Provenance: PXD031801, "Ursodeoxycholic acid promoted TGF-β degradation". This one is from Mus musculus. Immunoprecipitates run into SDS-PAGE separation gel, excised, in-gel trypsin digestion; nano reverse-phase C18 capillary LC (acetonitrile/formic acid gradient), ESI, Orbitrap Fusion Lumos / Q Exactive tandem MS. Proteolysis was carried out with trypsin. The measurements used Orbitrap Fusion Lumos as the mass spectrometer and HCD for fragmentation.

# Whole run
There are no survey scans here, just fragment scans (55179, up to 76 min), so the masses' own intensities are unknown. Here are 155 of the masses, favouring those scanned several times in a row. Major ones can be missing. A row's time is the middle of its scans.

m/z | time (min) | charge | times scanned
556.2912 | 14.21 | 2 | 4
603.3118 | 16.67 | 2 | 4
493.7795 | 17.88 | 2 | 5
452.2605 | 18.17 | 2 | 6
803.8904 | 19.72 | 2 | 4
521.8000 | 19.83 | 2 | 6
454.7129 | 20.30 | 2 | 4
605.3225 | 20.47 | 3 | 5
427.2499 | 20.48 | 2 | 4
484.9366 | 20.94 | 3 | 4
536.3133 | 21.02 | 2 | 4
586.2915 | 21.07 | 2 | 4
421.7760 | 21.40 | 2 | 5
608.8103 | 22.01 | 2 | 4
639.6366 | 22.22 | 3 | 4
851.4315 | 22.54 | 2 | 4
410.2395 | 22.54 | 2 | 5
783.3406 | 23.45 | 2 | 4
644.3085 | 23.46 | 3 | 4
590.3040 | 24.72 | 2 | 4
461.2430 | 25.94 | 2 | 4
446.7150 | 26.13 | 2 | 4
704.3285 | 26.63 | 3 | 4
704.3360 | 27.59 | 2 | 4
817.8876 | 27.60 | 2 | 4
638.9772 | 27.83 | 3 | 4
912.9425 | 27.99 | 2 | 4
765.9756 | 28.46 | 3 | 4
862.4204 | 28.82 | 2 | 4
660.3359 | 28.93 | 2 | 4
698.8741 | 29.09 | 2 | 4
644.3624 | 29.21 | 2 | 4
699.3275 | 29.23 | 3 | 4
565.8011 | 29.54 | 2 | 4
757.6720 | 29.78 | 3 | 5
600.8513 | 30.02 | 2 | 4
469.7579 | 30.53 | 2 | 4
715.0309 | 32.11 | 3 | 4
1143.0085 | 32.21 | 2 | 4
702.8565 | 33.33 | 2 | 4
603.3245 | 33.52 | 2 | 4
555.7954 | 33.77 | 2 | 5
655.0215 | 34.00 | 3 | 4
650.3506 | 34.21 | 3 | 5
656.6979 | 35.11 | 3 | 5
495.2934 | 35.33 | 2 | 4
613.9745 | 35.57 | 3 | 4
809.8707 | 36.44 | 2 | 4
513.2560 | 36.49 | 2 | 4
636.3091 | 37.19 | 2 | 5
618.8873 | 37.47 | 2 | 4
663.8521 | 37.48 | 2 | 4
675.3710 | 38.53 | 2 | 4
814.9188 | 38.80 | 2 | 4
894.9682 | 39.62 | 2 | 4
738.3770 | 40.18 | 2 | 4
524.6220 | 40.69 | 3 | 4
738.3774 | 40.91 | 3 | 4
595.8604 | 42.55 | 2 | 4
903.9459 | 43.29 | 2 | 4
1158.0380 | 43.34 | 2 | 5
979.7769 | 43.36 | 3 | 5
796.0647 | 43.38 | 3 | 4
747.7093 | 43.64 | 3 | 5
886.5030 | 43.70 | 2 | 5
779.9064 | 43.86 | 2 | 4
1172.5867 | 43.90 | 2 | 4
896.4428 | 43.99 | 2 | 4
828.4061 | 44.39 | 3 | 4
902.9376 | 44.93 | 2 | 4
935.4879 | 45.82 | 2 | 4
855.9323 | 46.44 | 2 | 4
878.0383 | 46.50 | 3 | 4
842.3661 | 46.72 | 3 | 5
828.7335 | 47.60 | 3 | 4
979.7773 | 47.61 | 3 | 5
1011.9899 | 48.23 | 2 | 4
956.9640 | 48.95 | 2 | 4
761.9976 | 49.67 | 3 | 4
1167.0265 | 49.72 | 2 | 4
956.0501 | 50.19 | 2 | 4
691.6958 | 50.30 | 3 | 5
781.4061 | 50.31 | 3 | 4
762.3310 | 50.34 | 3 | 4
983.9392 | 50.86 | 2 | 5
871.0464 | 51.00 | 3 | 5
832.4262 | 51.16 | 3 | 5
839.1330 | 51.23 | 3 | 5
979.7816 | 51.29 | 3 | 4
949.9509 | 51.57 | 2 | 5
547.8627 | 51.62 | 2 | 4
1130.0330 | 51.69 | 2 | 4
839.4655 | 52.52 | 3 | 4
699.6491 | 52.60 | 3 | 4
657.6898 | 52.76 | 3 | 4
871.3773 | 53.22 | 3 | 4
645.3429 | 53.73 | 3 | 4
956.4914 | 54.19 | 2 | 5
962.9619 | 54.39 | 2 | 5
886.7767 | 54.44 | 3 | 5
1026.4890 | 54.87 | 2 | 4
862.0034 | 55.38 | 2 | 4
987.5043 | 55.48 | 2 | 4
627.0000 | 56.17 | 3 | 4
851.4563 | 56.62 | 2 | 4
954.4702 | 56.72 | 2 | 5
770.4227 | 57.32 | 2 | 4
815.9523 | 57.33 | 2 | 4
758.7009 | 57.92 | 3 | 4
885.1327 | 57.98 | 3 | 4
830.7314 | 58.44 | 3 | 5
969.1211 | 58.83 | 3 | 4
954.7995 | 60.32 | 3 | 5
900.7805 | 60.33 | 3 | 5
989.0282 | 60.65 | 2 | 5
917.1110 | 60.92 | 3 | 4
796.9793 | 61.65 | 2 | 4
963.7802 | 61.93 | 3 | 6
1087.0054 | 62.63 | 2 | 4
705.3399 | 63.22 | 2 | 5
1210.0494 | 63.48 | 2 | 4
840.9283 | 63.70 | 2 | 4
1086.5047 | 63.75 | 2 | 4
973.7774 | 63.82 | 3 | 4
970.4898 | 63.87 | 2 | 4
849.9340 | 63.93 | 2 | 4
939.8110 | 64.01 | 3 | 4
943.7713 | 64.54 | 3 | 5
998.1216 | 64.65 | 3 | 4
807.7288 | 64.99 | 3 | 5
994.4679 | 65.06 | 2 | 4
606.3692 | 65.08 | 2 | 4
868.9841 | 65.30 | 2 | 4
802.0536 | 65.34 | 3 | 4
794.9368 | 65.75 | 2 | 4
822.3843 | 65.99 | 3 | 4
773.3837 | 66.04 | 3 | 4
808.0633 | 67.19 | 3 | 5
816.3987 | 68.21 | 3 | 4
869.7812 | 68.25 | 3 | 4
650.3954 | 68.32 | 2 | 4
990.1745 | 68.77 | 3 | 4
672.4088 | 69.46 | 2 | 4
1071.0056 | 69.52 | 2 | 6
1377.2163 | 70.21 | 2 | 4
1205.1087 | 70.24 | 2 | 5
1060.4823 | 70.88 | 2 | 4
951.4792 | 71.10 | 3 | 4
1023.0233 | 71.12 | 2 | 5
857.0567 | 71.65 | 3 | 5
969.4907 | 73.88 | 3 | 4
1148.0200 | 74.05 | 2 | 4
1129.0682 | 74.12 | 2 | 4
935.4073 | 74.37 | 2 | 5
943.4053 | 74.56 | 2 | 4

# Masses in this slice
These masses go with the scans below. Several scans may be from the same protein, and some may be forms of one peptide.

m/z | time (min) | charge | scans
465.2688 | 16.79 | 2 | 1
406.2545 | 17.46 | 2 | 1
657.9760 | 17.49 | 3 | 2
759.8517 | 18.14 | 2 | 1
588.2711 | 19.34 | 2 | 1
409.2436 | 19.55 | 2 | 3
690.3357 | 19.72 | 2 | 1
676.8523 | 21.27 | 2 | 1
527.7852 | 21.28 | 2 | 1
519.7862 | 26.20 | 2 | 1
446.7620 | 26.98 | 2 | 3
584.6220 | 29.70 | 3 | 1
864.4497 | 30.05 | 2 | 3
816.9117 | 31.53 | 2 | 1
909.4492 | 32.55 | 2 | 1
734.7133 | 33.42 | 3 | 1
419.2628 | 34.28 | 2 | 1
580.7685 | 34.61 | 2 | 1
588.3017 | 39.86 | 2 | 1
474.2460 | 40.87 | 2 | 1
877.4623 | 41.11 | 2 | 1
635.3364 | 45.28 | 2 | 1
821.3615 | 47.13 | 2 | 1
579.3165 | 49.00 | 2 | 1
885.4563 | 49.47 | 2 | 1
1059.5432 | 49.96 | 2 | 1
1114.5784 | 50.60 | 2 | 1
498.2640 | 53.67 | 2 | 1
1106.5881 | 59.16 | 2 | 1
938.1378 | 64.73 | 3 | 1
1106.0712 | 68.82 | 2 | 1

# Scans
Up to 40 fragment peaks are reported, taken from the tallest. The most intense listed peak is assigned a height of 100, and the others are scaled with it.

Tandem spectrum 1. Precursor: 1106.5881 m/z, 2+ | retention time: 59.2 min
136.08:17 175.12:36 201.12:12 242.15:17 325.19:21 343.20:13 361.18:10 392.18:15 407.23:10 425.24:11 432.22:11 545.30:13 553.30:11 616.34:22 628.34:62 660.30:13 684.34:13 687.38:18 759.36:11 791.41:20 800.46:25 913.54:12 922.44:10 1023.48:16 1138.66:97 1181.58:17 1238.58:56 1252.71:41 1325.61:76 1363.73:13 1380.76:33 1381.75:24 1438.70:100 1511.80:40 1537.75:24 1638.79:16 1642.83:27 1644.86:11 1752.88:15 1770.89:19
Peaks accounted for: y10 at 1138.66 | y11 at 1252.71 | y13 at 1511.80 | y1 at 175.12 | y12 at 1380.76 | y14 at 1642.83 | y7 at 800.46 | y5 at 616.34 | b3-H2O at 325.19 | y15 at 1770.89 | y6 at 687.38 | b2 at 242.15 | y15-H2O at 1752.88 | y12-NH3 at 1363.73 | y4 at 545.30 | b6-NH3 at 684.34 | b3 at 343.20 | int. TV at 201.12 | y8 at 913.54 | b5-NH3 at 553.30 | y3 at 432.22 | b4-NH3 at 425.24
Interpretation: QLTVQMMQNPQILAALQER, probability 0.99
Protein: Nucleosome assembly protein 1-like 1 (Nap1l1, P28656)

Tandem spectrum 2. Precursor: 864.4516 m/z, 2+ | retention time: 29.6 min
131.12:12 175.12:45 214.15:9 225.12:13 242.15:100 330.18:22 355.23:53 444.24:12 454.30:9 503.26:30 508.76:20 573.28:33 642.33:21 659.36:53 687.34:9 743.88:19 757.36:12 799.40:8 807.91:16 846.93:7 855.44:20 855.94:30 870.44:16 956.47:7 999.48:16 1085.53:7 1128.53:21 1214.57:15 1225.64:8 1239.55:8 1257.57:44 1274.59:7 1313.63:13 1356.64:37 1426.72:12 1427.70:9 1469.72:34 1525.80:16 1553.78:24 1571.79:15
Peaks accounted for: b2 at 242.15 | y5 at 659.36 | b3 at 355.23 | y1 at 175.12 | y10-NH3 at 1257.57 | y11-NH3 at 1356.64 | y12-NH3 at 1469.72 | y9 2+ at 573.28 | y4 at 503.26 | precursor-NH3 2+ at 855.94 | b13 at 1553.78 | y9-NH3 at 1128.53 | y5-NH3 at 642.33 | precursor-H2O 2+ at 855.44 | y8 2+ at 508.76 | y12 2+ at 743.88 | y8-NH3 at 999.48 | y13 2+ at 807.91 | y7-NH3 at 870.44 | b2-NH3 at 225.12 | y6-NH3 at 757.36 | y7 2+ at 444.24 | y11 2+ at 687.34 | b4 at 454.30 | a2 at 214.15 | y13-NH3 2+ at 799.40 | b10 at 1225.64 | y10 at 1274.59
Interpretation: IQLVEEELDRAQER, probability 0.99
Protein: Tropomyosin alpha-1 chain (Tpm1, P58771) (or a close relative)

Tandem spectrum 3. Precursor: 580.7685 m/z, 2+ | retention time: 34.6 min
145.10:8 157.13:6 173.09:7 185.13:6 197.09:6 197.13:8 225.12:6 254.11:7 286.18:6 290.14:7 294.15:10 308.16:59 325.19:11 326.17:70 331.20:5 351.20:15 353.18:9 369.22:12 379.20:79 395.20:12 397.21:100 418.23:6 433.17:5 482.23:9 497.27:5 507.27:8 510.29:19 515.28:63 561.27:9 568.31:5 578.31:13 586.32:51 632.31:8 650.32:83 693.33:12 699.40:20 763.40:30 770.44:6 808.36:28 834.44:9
Peaks accounted for: y7 at 808.36 | y6 at 693.33 | a3 at 325.19 | b3 at 353.18 | a2 at 197.13 | b2 at 225.12 | y3-NH3 at 286.18 | y4 at 418.23
Interpretation: [Gln->pyro-Glu]-QLQDM[Oxidation]QDVGK, probability 0.90

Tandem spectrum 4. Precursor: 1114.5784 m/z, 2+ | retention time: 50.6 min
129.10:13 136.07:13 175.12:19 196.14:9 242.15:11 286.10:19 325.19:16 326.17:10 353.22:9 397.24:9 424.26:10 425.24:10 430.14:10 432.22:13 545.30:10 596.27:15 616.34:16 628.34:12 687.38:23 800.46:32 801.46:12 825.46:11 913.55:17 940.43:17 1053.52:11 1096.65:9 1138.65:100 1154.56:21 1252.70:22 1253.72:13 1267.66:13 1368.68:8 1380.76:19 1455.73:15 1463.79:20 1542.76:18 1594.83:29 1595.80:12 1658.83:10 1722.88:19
Compared with scan 1, the neutral mass is about 15.98 Da heavier. Shared peaks include scan 1's y4, y5, y6, y7, y8, y10, y11 and y12. Shifted by that mass: that scan's y14 to 1658.83.
Peaks accounted for: y10 at 1138.65 | y7 at 800.46 | b14-H2O at 1594.83 | y6 at 687.38 | y11 at 1252.70 | y13-CH4SO at 1463.79 | y12 at 1380.76 | y1 at 175.12 | y15-CH4SO at 1722.88 | y8 at 913.55 | y5 at 616.34 | b3-H2O at 325.19 | y3 at 432.22 | b14-NH3 at 1595.80 | b2 at 242.15 | b4-NH3 at 425.24 | b3-NH3 at 326.17 | b4-H2O at 424.26 | y4 at 545.30 | y14 at 1658.83
Interpretation: QLTVQMM[Oxidation]QNPQILAALQER, probability 0.60; alternatively QLTVQM[Oxidation]MQNPQILAALQER, probability 0.40
Localization is not certain.
Protein: Nucleosome assembly protein 1-like 1 (Nap1l1, P28656)

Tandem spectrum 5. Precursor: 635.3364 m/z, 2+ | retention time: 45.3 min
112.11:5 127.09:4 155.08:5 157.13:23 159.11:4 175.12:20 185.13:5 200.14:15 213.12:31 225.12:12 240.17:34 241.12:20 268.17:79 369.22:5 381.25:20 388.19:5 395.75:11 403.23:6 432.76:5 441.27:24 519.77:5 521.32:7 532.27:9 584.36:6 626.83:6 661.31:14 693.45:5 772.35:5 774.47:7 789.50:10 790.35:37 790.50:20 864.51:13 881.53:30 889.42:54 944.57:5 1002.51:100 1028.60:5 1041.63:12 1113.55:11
Peaks accounted for: y8 at 1002.51 | b2 at 268.17 | y7 at 889.42 | y6 at 790.35 | a2 at 240.17 | b3 at 381.25 | y1 at 175.12 | y5 at 661.31 | y9-NH3 at 1113.55 | y4 at 532.27 | y3 at 403.23 | precursor-NH3 2+ at 626.83 | a1 at 112.11 | y6-H2O at 772.35
Interpretation: [Delta:H(2)C(2)]-IQLVEEELDR, probability 0.85; alternatively other, probability 0.15
Protein: Tropomyosin alpha-1 chain (Tpm1, P58771) (or a close relative)

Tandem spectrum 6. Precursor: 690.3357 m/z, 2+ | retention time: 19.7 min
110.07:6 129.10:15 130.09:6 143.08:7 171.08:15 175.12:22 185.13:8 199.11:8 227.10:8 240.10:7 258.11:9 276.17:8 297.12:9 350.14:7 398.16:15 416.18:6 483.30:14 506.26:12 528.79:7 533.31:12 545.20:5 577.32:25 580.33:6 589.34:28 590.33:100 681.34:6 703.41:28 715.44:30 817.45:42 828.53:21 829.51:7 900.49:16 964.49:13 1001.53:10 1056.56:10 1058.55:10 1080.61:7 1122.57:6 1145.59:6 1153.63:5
Peaks accounted for: y6 at 590.33 | y8 at 817.45 | y7 at 703.41 | y1 at 175.12 | y9-CH4SO at 900.49 | b2 at 171.08 | b5-H2O at 398.16 | y9 at 964.49 | y5 at 533.31 | y10-CH4SO at 1001.53 | b4-H2O at 297.12 | b3 at 258.11 | y2 at 276.17 | a2 at 143.08 | b3-H2O at 240.10 | y12-CH4SO at 1145.59 | b5 at 416.18 | b6-H2O at 545.20
Interpretation: [Delta:H(2)C(2)]-SGSGTM[Oxidation]NLGGSLTR, probability 0.85; alternatively other, probability 0.15
Protein: Isoform 2 of F-actin-capping protein subunit beta (Capzb, P47757-2) (or a close relative)

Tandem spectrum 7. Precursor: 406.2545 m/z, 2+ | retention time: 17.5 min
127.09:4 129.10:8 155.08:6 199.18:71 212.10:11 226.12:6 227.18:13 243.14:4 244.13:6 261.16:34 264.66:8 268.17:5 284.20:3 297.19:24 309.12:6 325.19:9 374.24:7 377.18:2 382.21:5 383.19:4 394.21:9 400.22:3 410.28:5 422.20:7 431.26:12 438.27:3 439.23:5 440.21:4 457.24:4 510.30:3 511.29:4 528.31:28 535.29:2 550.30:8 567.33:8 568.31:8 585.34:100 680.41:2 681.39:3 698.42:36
Peaks accounted for: y6 at 585.34 | a2 at 199.18 | y7 at 698.42 | y2 at 261.16 | y5 at 528.31 | b2 at 227.18 | y4 at 431.26 | int. GPG at 212.10 | int. LGPG at 325.19 | y5 2+ at 264.66 | y6-NH3 at 568.31 | y1-H2O at 129.10 | y3 at 374.24 | y2-NH3 at 244.13 | int. GP at 155.08 | a5 at 410.28 | int. LGP at 268.17 | int. PGLN at 382.21 | y5-NH3 at 511.29 | int. GP-CO at 127.09 | y2-H2O at 243.14 | b5 at 438.27 | y7-NH3 at 681.39 | b3 at 284.20
Interpretation: ILGPGLNK, probability 0.99
Protein: Large ribosomal subunit protein uL1 (Rpl10a, P53026)

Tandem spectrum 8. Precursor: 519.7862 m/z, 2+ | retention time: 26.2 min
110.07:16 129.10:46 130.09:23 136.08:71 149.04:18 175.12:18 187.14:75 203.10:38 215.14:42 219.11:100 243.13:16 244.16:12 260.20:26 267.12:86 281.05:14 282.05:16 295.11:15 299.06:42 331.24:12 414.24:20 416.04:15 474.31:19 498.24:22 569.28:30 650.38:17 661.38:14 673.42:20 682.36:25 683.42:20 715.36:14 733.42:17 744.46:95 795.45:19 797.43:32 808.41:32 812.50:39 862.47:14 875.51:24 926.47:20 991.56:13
Peaks accounted for: y7 at 744.46 | a2 at 267.12 | immonium Y at 136.08 | y1-H2O at 129.10 | y8 at 875.51 | y1-NH3 at 130.09 | int. ATQL at 414.24 | y6 at 673.42 | b2 at 295.11 | y3 at 331.24
Interpretation: YMATQLLAK, probability 0.98

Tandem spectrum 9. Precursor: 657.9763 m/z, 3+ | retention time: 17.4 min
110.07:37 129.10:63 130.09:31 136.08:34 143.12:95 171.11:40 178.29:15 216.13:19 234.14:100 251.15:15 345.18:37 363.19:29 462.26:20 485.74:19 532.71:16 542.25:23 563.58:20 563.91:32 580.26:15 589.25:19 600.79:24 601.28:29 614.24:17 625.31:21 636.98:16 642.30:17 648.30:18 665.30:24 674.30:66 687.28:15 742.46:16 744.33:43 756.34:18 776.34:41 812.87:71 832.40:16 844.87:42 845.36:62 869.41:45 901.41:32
Peaks accounted for: y2 at 234.14 | a2 at 143.12 | y13-CH4SO 2+ at 812.87 | b11 2+ at 674.30 | y1-H2O at 129.10 | y13 2+ M+1 at 845.36 | y14-CH4SO 2+ at 869.41 | y12-CH4SO 2+ at 744.33 | y13 2+ at 844.87 | y12 2+ at 776.34 | b2 at 171.11 | immonium H at 110.07 | y3-H2O at 345.18 | immonium Y at 136.08 | y13 3+ M+1 at 563.91 | y14 2+ at 901.41 | y1-NH3 at 130.09 | y3 at 363.19 | y14 3+ at 601.28 | b10 2+ at 600.79 | b11-H2O 2+ at 665.30 | y5 at 625.31 | y4 at 462.26 | y13 3+ at 563.58 | y2-H2O at 216.13 | b8 2+ at 485.74 | int. IH at 251.15
Interpretation: AVIHYRDDETM[Oxidation]YVESK, probability 0.99
Protein: Actin-related protein 2/3 complex subunit 2 (Arpc2, Q9CVB6)

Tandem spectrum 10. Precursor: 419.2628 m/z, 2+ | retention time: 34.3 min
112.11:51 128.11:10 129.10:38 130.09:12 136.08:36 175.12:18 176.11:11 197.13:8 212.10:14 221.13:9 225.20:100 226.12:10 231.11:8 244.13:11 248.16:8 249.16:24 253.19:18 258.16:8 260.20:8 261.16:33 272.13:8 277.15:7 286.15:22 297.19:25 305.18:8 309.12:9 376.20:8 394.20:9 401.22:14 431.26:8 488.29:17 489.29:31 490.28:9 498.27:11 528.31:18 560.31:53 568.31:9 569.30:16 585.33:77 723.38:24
Against scan 7, this peptide measures about 26.02 Da heavier. The peaks in common include that scan's y2, y4, y5 and y6. Moved by the same mass: scan 7's b2 to 253.19.
Peaks accounted for: a2 at 225.20 | y6 at 585.33 | a1 at 112.11 | y1-H2O at 129.10 | y2 at 261.16 | y5 at 528.31 | b2 at 253.19 | int. GPG at 212.10 | y1-NH3 at 130.09 | y2-NH3 at 244.13 | y6-NH3 at 568.31 | y4 at 431.26
Interpretation: [Delta:H(2)C(2)]-ILGPGLNK, probability 0.80; alternatively other, probability 0.20
Protein: Large ribosomal subunit protein uL1 (Rpl10a, P53026), if the peptide is right

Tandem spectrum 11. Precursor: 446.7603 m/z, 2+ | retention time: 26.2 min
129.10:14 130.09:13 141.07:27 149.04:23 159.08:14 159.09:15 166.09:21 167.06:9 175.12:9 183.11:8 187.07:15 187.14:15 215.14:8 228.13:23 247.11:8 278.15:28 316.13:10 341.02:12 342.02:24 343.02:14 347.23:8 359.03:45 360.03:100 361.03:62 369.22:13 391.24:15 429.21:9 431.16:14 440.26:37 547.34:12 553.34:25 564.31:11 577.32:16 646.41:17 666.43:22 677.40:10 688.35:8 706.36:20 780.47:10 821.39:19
Peaks accounted for: y6 at 646.41 | y1-H2O at 129.10 | y1-NH3 at 130.09 | y5 at 547.34 | b2 at 247.11 | y3 at 347.23 | b2-CH4SO at 183.11
Interpretation: VM[Oxidation]VSISLK, probability 0.90
Protein: Actin-related protein 2/3 complex subunit 2 (Arpc2, Q9CVB6)
Looks chimeric with: INLIAPPR, charge 2, m/z 447.28; its peaks: y1 at 175.12 | b2 at 228.13 | y3 at 369.22 | y4 at 440.26 | y5 at 553.34 | y6 at 666.43 | y7 at 780.47

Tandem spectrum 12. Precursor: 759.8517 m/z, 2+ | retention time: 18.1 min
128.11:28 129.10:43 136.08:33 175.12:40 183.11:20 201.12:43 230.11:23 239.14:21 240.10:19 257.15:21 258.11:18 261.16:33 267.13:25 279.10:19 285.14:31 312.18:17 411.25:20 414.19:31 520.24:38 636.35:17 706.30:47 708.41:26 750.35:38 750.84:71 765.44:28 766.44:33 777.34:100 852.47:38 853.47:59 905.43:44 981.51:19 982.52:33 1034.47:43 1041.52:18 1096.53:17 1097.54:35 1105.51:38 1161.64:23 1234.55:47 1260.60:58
Peaks accounted for: y7 at 777.34 | precursor-H2O 2+ at 750.84 | y6 at 706.30 | y11 at 1234.55 | y8 at 905.43 | y9 at 1034.47 | y1 at 175.12 | y10 at 1105.51 | b3 at 414.19 | b2 at 285.14 | a1 at 128.11 | b2-H2O at 267.13 | a2 at 257.15 | int. AAD at 258.11
Interpretation: [Acetyl]-LEEAEKAADESER, probability 0.80; alternatively other, probability 0.20
Protein: Tropomyosin alpha-1 chain (Tpm1, P58771) (or a close relative), if the peptide is right

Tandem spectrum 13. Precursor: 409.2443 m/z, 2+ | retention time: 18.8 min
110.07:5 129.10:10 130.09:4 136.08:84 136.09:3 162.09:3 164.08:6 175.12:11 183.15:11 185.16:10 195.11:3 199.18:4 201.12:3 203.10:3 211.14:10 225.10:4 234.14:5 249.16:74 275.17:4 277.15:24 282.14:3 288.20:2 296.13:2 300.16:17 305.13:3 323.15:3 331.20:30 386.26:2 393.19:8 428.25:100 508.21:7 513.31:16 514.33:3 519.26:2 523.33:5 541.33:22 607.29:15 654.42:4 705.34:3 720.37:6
Peaks accounted for: y4 at 428.25 | immonium Y at 136.08 | a2 at 249.16 | y3 at 331.20 | b2 at 277.15 | y5 at 541.33 | int. LP-CO at 183.15 | int. LP at 211.14 | y1-H2O at 129.10 | y2 at 234.14 | y5-H2O at 523.33 | y1-NH3 at 130.09 | y6 at 654.42 | int. PP at 195.11 | int. PPS at 282.14
Interpretation: YLLPPSK, probability 0.99

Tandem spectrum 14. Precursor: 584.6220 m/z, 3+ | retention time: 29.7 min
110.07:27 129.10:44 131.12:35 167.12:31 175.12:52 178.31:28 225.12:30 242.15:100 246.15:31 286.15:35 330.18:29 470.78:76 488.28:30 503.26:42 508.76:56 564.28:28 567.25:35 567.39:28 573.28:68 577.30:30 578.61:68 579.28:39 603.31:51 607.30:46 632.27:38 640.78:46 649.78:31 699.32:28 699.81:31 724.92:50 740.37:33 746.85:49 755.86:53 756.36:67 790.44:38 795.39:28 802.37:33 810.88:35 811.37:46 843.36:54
Relative to scan 2, this peptide measures about 23.96 Da heavier. Recurring here: that scan's b2, y1, y4, y8 2+ and y9 2+. Moved by the same mass, divided by the ion's charge: scan 2's y11 2+ to 699.32, y12 2+ to 755.86.
Peaks accounted for: b2 at 242.15 | y9 2+ at 573.28 | precursor-H2O 3+ at 578.61 | y12 2+ M+1 at 756.36 | y8 2+ at 508.76 | y12 2+ at 755.86 | y1 at 175.12 | y12-H2O 2+ at 746.85 | y13-NH3 2+ at 811.37 | y10-H2O 2+ at 640.78 | b5 at 607.30 | y4 at 503.26 | y13-H2O 2+ at 810.88 | y2-H2O at 286.15 | y11 2+ M+1 at 699.81 | y10 2+ at 649.78 | b2-NH3 at 225.12 | y5 2+ at 330.18 | y11 2+ at 699.32 | y9-H2O 2+ at 564.28
Interpretation: IQLVEEELDRAQER with an aluminium ion in place of three protons (+23.958 Da); the site is not settled, probability 0.90
Protein: Tropomyosin alpha-1 chain (Tpm1, P58771) (or a close relative)

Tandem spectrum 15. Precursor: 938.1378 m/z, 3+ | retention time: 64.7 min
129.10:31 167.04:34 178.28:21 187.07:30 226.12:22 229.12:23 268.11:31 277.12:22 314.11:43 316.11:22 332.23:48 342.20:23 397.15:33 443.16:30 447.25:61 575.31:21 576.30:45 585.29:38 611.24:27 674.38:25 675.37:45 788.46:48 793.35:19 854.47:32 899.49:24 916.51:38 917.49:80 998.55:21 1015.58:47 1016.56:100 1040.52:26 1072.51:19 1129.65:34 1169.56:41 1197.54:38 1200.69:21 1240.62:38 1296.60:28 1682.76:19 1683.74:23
Peaks accounted for: none made
Interpretation: unidentified

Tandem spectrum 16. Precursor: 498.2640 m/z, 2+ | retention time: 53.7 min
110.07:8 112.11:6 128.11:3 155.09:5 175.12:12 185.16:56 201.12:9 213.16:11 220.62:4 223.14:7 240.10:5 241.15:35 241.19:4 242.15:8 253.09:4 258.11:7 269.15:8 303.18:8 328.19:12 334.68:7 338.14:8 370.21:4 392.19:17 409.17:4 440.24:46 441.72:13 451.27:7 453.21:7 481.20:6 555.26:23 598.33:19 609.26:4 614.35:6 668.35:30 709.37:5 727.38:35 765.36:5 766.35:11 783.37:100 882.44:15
Peaks accounted for: y6 at 783.37 | a2 at 185.16 | y3 at 440.24 | y5 at 668.35 | y4 at 555.26 | y6 2+ at 392.19 | y7 at 882.44 | y7 2+ at 441.72 | b3 at 328.19 | y1 at 175.12 | y6-NH3 at 766.35 | b2 at 213.16 | y2 at 303.18 | immonium H at 110.07 | y5 2+ at 334.68 | y6-H2O at 765.36 | int. DH at 253.09
Interpretation: LVDLDHQR, probability 0.99

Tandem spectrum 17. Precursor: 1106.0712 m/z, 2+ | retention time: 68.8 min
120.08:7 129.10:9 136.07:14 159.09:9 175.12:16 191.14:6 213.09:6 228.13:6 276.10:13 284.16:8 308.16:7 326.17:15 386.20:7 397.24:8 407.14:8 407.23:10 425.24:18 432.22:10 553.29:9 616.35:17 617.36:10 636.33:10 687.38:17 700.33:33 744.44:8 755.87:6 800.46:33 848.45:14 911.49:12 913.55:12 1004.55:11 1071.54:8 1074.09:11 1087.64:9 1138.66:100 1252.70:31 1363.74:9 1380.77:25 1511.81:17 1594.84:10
Compared with scan 1, this peptide measures about 1.03 Da lighter. Shared peaks include that scan's y5, y6, y7, y8, y10, y11, y12 and y13.
Peaks accounted for: y10 at 1138.66 | y7 at 800.46 | b6 at 700.33 | y11 at 1252.70 | y12 at 1380.77 | b4 at 425.24 | y5 at 616.35 | y6 at 687.38 | y13 at 1511.81 | y1 at 175.12 | b3 at 326.17 | int. QM[Oxidation] at 276.10 | y8 at 913.55 | y3 at 432.22 | b6-CH4SO at 636.33 | y14-CH4SO at 1594.84 | b4-H2O at 407.23 | y12-NH3 at 1363.74 | b5 at 553.29 | int. QM[Oxidation]M at 407.14 | a4 at 397.24 | b3-H2O at 308.16 | int. VQ at 228.13
Interpretation: [Gln->pyro-Glu]-QLTVQM[Oxidation]MQNPQILAALQER, probability 0.98
Protein: Nucleosome assembly protein 1-like 1 (Nap1l1, P28656)

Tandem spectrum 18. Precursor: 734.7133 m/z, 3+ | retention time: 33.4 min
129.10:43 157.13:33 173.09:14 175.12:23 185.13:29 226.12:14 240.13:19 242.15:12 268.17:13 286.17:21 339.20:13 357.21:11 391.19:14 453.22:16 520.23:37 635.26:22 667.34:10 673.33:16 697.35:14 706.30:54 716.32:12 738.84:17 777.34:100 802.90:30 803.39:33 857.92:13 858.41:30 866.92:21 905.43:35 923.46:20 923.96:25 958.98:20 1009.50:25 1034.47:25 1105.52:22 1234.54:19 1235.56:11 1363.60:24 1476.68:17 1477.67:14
Peaks accounted for: y7 at 777.34 | y6 at 706.30 | y4 at 520.23 | y8 at 905.43 | a2 at 157.13 | y15-NH3 2+ at 858.41 | y14 2+ at 802.90 | b2 at 185.13 | y18 2+ at 1009.50 | y16 2+ M+1 at 923.96 | y9 at 1034.47 | y12 at 1363.60 | y1 at 175.12 | y10 at 1105.52 | y5 at 635.26 | y15 2+ at 866.92 | b3 at 286.17 | y16 2+ at 923.46 | y17 2+ at 958.98 | y11 at 1234.54 | y13 2+ at 738.84 | y13 at 1476.68 | y8 2+ at 453.22 | y18 3+ at 673.33 | int. AT at 173.09 | y3 at 391.19 | b4-H2O at 339.20 | b3-H2O at 268.17 | y15-H2O 2+ at 857.92 | int. LQ at 242.15 | b4 at 357.21
Interpretation: LATALQKLEEAEKAADESER, probability 0.99
Protein: Tropomyosin alpha-1 chain (Tpm1, P58771) (or a close relative)

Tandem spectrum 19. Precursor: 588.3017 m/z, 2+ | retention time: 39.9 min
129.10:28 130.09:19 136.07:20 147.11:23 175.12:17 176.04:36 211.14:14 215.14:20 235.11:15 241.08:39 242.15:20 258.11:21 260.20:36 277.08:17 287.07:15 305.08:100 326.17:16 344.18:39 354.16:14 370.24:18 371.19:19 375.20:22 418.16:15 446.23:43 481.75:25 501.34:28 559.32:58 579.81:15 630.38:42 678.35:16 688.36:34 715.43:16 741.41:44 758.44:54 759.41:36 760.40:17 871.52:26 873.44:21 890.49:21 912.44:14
Peaks accounted for: b2 at 305.08 | y6 at 758.44 | y6-NH3 at 741.41 | y5 at 630.38 | b2-CH4SO at 241.08 | y2 at 260.20 | b1 at 176.04 | y1-H2O at 129.10 | y4 at 501.34 | y7 at 871.52 | y1 at 147.11 | int. QE at 258.11 | int. LQ at 242.15 | y1-NH3 at 130.09 | int. ELQ at 371.19 | y3-H2O at 370.24 | a2 at 277.08 | b2-H2O at 287.07 | b3 at 418.16 | b3-CH4SO at 354.16
Interpretation: [Formyl]-M[Oxidation]ELQEIQLK, probability 0.45; alternatively [Formyl]-M[Oxidation]EIQEIQLK, probability 0.45
The sequence fits with Ile and with Leu.
Protein: Tropomyosin alpha-1 chain (Tpm1, P58771) (or a close relative)

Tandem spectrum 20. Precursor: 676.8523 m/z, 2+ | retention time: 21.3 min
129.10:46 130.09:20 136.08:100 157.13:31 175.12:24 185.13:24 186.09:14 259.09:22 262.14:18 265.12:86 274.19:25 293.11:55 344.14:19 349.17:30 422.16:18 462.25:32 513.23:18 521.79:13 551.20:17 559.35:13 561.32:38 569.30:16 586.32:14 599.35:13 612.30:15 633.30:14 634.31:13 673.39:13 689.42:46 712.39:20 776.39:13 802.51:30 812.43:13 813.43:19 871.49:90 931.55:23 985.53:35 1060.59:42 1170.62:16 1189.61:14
Peaks accounted for: immonium Y at 136.08 | a2 at 265.12 | b2 at 293.11 | y1-H2O at 129.10 | y6 at 689.42 | y9 at 1060.59 | y5 at 561.32 | y4 at 462.25 | y3 at 349.17 | y7 at 802.51 | y8 at 931.55 | int. EE at 259.09 | y1-NH3 at 130.09 | b3 at 422.16 | y2 at 262.14 | b4 at 551.20 | y10-H2O 2+ at 586.32 | y9-H2O 2+ at 521.79
Interpretation: YEEEIKVLSDK, probability 0.99
Protein: Tropomyosin alpha-1 chain (Tpm1, P58771)

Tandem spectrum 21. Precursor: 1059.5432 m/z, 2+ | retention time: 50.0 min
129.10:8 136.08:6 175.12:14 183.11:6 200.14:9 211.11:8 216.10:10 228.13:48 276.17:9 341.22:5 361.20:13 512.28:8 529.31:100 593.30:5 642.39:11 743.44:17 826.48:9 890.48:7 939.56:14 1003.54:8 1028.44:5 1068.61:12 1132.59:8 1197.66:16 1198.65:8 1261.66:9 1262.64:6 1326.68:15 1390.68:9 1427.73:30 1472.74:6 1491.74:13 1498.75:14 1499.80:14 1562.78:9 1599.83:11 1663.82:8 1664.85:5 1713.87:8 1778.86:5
Peaks accounted for: y5 at 529.31 | b2 at 228.13 | y13-CH4SO at 1427.73 | y7 at 743.44 | y9-CH4SO at 939.56 | y1 at 175.12 | y13 at 1491.74 | y10-CH4SO at 1068.61 | y15-CH4SO at 1599.83 | y6 at 642.39 | int. NT at 216.10 | a2 at 200.14 | y14 at 1562.78 | y11 at 1261.66 | y12 at 1390.68 | y2 at 276.17 | y8-CH4SO at 826.48 | y5-NH3 at 512.28 | y16-CH4SO at 1713.87 | y15 at 1663.82 | b2-NH3 at 211.11 | y8 at 890.48 | b3 at 341.22
Interpretation: LNINTATEEELM[Oxidation]TLPGVTR, probability 0.99

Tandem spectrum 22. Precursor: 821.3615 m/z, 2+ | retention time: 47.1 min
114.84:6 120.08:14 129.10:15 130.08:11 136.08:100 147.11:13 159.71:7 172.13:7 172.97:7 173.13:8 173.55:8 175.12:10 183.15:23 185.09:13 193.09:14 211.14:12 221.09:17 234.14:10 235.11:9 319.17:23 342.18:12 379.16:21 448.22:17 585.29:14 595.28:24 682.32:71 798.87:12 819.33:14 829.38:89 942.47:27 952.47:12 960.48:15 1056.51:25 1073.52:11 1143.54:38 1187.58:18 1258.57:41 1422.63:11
Peaks accounted for: immonium Y at 136.08 | y7 at 829.38 | y6 at 682.32 | y11 at 1258.57 | y10 at 1143.54 | y8 at 942.47 | y9 at 1056.51 | y5 at 595.28 | y3 at 319.17 | y4 at 448.22 | b2 at 221.09 | immonium F at 120.08 | a2 at 193.09 | y1 at 175.12 | int. FS at 235.11
Interpretation: YGYDSNLFSFESGR, probability 0.99

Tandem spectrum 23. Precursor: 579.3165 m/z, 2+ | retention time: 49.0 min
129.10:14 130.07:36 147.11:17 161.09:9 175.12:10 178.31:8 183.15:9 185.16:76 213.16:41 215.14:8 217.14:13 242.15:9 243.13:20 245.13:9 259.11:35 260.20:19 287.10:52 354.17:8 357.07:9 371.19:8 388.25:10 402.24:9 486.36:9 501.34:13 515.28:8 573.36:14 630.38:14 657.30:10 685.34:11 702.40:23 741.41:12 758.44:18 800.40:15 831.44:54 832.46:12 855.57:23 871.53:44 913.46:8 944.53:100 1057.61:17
Peaks accounted for: b2 at 287.10 | y7 at 871.53 | a1 at 130.07 | a2 at 259.11 | y2 at 260.20 | y6 at 758.44 | y1 at 147.11 | y1-H2O at 129.10 | y5 at 630.38 | y4 at 501.34 | y6-NH3 at 741.41 | b5 at 657.30 | y3 at 388.25 | int. ELQ at 371.19
Interpretation: [Delta:H(2)C(2)]-MELQEIQLK, probability 0.40; alternatively [Delta:H(2)C(2)]-MEIQEIQLK, probability 0.40; alternatively other, probability 0.20
The sequence fits with Ile and with Leu.
Protein: Tropomyosin alpha-1 chain (Tpm1, P58771) (or a close relative), if the peptide is right

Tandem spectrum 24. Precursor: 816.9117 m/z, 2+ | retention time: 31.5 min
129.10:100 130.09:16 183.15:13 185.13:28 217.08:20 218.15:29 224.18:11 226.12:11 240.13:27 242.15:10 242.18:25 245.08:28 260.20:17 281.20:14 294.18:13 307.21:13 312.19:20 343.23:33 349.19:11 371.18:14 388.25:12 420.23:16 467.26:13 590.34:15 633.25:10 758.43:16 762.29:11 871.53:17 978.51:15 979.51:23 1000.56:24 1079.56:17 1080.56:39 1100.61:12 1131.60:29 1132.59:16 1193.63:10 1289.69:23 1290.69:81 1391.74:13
Peaks accounted for: y1-H2O at 129.10 | y9 at 1131.60 | b2 at 245.08 | y8 at 1000.56 | a2 at 217.08 | y2 at 260.20 | y1-NH3 at 130.09 | y6 at 758.43 | y3 at 388.25 | b5 at 633.25
Interpretation: DEEKMELQEIQLK, probability 0.50; alternatively DEEKMEIQEIQLK, probability 0.50
The sequence fits with Ile and with Leu.
Protein: Tropomyosin alpha-1 chain (Tpm1, P58771) (or a close relative)
Looks chimeric with: KLTPITYPQGLAMAK, charge 2, m/z 816.46; its peaks: y2 at 218.15 | b2 at 242.18 | b3 at 343.23 | y3 at 349.19 | y4 at 420.23 | y6 at 590.34 | y9 at 978.51 | y12 at 1289.69

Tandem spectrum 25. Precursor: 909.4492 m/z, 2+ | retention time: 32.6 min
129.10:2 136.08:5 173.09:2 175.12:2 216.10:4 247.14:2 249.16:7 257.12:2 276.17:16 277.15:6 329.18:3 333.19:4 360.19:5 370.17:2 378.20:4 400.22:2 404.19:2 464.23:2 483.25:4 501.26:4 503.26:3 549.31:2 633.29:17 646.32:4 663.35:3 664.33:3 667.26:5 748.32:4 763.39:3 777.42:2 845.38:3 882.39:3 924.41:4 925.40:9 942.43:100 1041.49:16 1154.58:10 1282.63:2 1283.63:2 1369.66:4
Peaks accounted for: y8 at 942.43 | y5 at 633.29 | y2 at 276.17 | y9 at 1041.49 | y10 at 1154.58 | y8-NH3 at 925.40 | a2 at 249.16 | b2 at 277.15 | immonium Y at 136.08 | b3-H2O at 360.19 | int. PPDNQD at 667.26 | y6 at 748.32 | y12 at 1369.66 | y8-H2O at 924.41 | b6-H2O at 646.32 | int. SQ at 216.10 | b3 at 378.20 | b6 at 664.33 | int. SQL at 329.18 | y7 at 845.38 | b7 at 777.42 | y11 M+1 at 1283.63 | y11 at 1282.63 | y1 at 175.12 | int. TA at 173.09 | int. ASQL at 400.22
Interpretation: YLTASQLVPPDNQDTR, probability 0.90

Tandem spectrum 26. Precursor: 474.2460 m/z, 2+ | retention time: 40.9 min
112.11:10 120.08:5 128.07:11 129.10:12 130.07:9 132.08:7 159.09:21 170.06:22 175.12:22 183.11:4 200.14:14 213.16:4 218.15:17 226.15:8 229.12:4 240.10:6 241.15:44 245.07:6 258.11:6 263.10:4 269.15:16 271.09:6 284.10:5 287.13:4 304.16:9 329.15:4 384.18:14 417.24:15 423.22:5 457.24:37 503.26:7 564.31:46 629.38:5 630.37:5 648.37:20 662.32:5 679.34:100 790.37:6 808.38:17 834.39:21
Peaks accounted for: y5 at 679.34 | y4 at 564.31 | a2 at 241.15 | y1 at 175.12 | y6 at 808.38 | b2 at 269.15 | y3 at 417.24 | b3 at 384.18 | a1 at 112.11 | y2 at 304.16 | y6-H2O at 790.37 | int. ED at 245.07 | y5-NH3 at 662.32 | immonium F at 120.08 | int. DF at 263.10 | y2-NH3 at 287.13
Interpretation: [Delta:H(2)C(2)]-IEDFLER, probability 0.85; alternatively other, probability 0.15
Protein: Small ribosomal subunit protein uS4 (Rps9, Q6ZWN5)

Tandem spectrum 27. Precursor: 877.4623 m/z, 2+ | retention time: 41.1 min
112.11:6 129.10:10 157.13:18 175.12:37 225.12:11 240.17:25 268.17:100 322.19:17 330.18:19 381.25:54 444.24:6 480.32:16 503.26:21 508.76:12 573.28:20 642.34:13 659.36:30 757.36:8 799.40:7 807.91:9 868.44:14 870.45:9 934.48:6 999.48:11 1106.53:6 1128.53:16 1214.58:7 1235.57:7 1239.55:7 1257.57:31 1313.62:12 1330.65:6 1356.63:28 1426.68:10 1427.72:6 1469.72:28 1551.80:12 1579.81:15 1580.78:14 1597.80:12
Relative to scan 2, this peptide measures about 26.02 Da heavier. Recurring here: scan 2's y1, y4, y5, y7 2+, y8 2+, y9 2+ and y13 2+. Shifted by that mass: that scan's b2 to 268.17, b3 to 381.25, b4 to 480.32.
Peaks accounted for: b2 at 268.17 | b3 at 381.25 | y1 at 175.12 | y10-NH3 at 1257.57 | y5 at 659.36 | y12-NH3 at 1469.72 | y11-NH3 at 1356.63 | a2 at 240.17 | y4 at 503.26 | y9 2+ at 573.28 | y9-NH3 at 1128.53 | b4 at 480.32 | precursor-H2O 2+ at 868.44 | y5-NH3 at 642.34 | y8 2+ at 508.76 | y8-NH3 at 999.48 | y7-NH3 at 870.45 | y13 2+ at 807.91 | y6-NH3 at 757.36 | y13-NH3 2+ at 799.40 | a1 at 112.11 | y7 2+ at 444.24
Interpretation: [Delta:H(2)C(2)]-IQLVEEELDRAQER, probability 0.90
Protein: Tropomyosin alpha-1 chain (Tpm1, P58771) (or a close relative)

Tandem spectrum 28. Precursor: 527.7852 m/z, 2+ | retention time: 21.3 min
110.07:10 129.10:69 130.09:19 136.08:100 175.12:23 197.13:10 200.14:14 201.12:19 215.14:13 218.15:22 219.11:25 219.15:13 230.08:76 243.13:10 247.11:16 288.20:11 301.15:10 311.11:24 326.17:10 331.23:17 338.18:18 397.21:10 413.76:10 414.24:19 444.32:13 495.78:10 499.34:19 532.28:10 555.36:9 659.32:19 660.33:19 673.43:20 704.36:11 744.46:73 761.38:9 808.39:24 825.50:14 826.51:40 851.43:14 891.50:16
Against scan 8, the neutral mass is about 16.00 Da heavier. Recurring here: that scan's y3, y6 and y7. Shifted by that mass: scan 8's b2 to 311.11, y8 to 891.50.
Peaks accounted for: immonium Y at 136.08 | y7 at 744.46 | y1-H2O at 129.10 | b2 at 311.11 | y2 at 218.15 | y6 at 673.43 | y2-NH3 at 201.12 | b6-CH4SO at 660.33 | y1-NH3 at 130.09 | y3 at 331.23 | y8 at 891.50 | b2-CH4SO at 247.11 | y2-H2O at 200.14 | y4 at 444.32 | precursor-CH4SO 2+ at 495.78 | int. ATQ at 301.15
Interpretation: YM[Oxidation]ATQLLAK, probability 0.99

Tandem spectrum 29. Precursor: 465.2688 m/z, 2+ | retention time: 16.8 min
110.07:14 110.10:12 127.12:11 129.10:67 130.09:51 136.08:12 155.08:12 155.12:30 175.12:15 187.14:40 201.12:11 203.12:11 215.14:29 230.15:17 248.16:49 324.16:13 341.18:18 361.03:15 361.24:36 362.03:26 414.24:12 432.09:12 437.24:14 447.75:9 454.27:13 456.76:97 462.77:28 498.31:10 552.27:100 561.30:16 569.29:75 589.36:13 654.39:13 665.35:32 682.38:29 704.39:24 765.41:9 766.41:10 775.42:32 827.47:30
Peaks accounted for: b5-NH3 at 552.27 | precursor-NH3 2+ at 456.76 | b5 at 569.29 | y1-H2O at 129.10 | y1-NH3 at 130.09 | y2 at 248.16 | int. LT-CO at 187.14 | y3 at 361.24 | b6-NH3 at 665.35 | int. LT at 215.14 | b6 at 682.38 | b3 at 341.18 | y2-H2O at 230.15 | b3-NH3 at 324.16 | y5 at 589.36 | b7-H2O at 765.41
Interpretation: KDPEVLTK, probability 0.80; alternatively KPDEVLTK, probability 0.10
These differ by one swap of neighbours.
Protein: Androglobin (Adgb, G3UZ78), if the peptide is right

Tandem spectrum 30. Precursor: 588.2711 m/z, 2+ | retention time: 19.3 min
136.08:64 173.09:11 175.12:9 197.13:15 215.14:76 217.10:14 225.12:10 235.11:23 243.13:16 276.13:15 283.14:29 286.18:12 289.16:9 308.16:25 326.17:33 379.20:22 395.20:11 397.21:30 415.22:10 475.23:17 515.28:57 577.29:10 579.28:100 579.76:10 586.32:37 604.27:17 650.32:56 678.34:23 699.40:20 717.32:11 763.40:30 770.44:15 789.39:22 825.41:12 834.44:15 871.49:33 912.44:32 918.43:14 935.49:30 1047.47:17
Peaks accounted for: y7 at 789.39 | y5 at 604.27 | y9 at 1047.47 | y4 at 475.23 | y8 at 918.43 | y7 2+ at 395.20 | precursor-NH3 2+ at 579.76 | y1 at 175.12 | y2 at 289.16
Interpretation: QEEGKEGENR, probability 0.90
Protein: Actin-related protein 2/3 complex subunit 2 (Arpc2, Q9CVB6)

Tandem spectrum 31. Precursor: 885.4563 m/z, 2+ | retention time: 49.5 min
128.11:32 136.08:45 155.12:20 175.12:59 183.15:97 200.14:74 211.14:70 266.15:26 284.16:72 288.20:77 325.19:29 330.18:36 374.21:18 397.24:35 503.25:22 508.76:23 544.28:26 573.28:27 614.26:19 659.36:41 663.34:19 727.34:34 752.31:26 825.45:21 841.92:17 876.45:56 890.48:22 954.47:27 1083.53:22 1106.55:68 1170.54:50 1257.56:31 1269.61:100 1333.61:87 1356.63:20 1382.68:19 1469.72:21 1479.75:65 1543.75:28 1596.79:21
Relative to scan 2, this peptide measures about 42.01 Da heavier. Recurring here: scan 2's y1, y4, y5, y8 2+ and y9 2+. Moved by the same mass: scan 2's b2 to 284.16, b3 to 397.24.
Peaks accounted for: b2 at 284.16 | y1 at 175.12 | precursor-H2O 2+ at 876.45 | y5 at 659.36 | b3 at 397.24 | a1 at 128.11 | y10-NH3 at 1257.56 | y9 2+ at 573.28 | b2-H2O at 266.15 | y8 2+ at 508.76 | y4 at 503.25 | y13-H2O at 1596.79 | y12-NH3 at 1469.72 | y11-NH3 at 1356.63
Interpretation: [Acetyl]-IQLVEEELDRAQER, probability 0.90
Protein: Tropomyosin alpha-1 chain (Tpm1, P58771) (or a close relative)

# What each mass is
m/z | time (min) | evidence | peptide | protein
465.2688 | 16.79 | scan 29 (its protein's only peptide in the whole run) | KDPEVLTK (uncertain) | Adgb, if the peptide is right (rests on one peptide)
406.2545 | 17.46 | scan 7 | ILGPGLNK | Rpl10a
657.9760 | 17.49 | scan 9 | AVIHYRDDETM[Oxidation]YVESK | Arpc2
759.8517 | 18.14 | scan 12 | [Acetyl]-LEEAEKAADESER (uncertain) | Tpm1 (or a close relative), if the peptide is right
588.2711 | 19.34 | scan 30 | QEEGKEGENR | Arpc2
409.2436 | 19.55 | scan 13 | YLLPPSK | -
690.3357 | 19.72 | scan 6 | [Delta:H(2)C(2)]-SGSGTM[Oxidation]NLGGSLTR | Capzb (or a close relative)
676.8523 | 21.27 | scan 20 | YEEEIKVLSDK | Tpm1
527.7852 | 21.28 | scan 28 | YM[Oxidation]ATQLLAK | -
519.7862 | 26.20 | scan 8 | YMATQLLAK | -
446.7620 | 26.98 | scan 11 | VM[Oxidation]VSISLK | Arpc2
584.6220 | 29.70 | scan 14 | IQLVEEELDRAQER, carrying an aluminium ion in place of three protons (+23.958 Da) at an undetermined site | Tpm1 (or a close relative)
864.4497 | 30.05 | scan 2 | IQLVEEELDRAQER | Tpm1 (or a close relative)
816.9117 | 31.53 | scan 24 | DEEKMELQEIQLK (I or L uncertain) | Tpm1 (or a close relative)
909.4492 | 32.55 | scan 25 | YLTASQLVPPDNQDTR | -
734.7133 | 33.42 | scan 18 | LATALQKLEEAEKAADESER | Tpm1 (or a close relative)
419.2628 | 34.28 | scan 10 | [Delta:H(2)C(2)]-ILGPGLNK (uncertain) | Rpl10a, if the peptide is right
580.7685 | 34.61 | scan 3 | [Gln->pyro-Glu]-QLQDM[Oxidation]QDVGK | -
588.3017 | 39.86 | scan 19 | [Formyl]-M[Oxidation]ELQEIQLK (I or L uncertain) | Tpm1 (or a close relative)
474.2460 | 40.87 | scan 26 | [Delta:H(2)C(2)]-IEDFLER | Rps9
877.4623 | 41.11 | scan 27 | [Delta:H(2)C(2)]-IQLVEEELDRAQER | Tpm1 (or a close relative)
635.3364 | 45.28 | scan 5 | [Delta:H(2)C(2)]-IQLVEEELDR | Tpm1 (or a close relative)
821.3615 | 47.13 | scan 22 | YGYDSNLFSFESGR | -
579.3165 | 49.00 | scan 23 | [Delta:H(2)C(2)]-MELQEIQLK (only a guess) | Tpm1 (or a close relative), if the peptide is right
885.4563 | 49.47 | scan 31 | [Acetyl]-IQLVEEELDRAQER | Tpm1 (or a close relative)
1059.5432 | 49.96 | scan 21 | LNINTATEEELM[Oxidation]TLPGVTR | -
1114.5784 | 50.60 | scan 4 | QLTVQMM[Oxidation]QNPQILAALQER (site uncertain) | Nap1l1
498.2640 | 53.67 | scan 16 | LVDLDHQR | -
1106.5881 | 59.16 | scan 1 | QLTVQMMQNPQILAALQER | Nap1l1
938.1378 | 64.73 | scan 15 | unknown | -
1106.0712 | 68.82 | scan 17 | [Gln->pyro-Glu]-QLTVQM[Oxidation]MQNPQILAALQER | Nap1l1

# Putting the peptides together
- Scans 2, 5, 14, 18, 19, 20, 24, 27 and 31: 6 peptides of Tropomyosin alpha-1 chain (Tpm1, P58771). These scans cover residues 92-125, 137-149 and 221-231 of its 284 residues. 5 of the peptides could also come from a close relative. Scans 12 and 23 may belong here too.
- Scans 9, 11 and 30: 3 peptides of Actin-related protein 2/3 complex subunit 2 (Arpc2, Q9CVB6). These scans cover residues 55-62 and 132-157 of its 300 residues.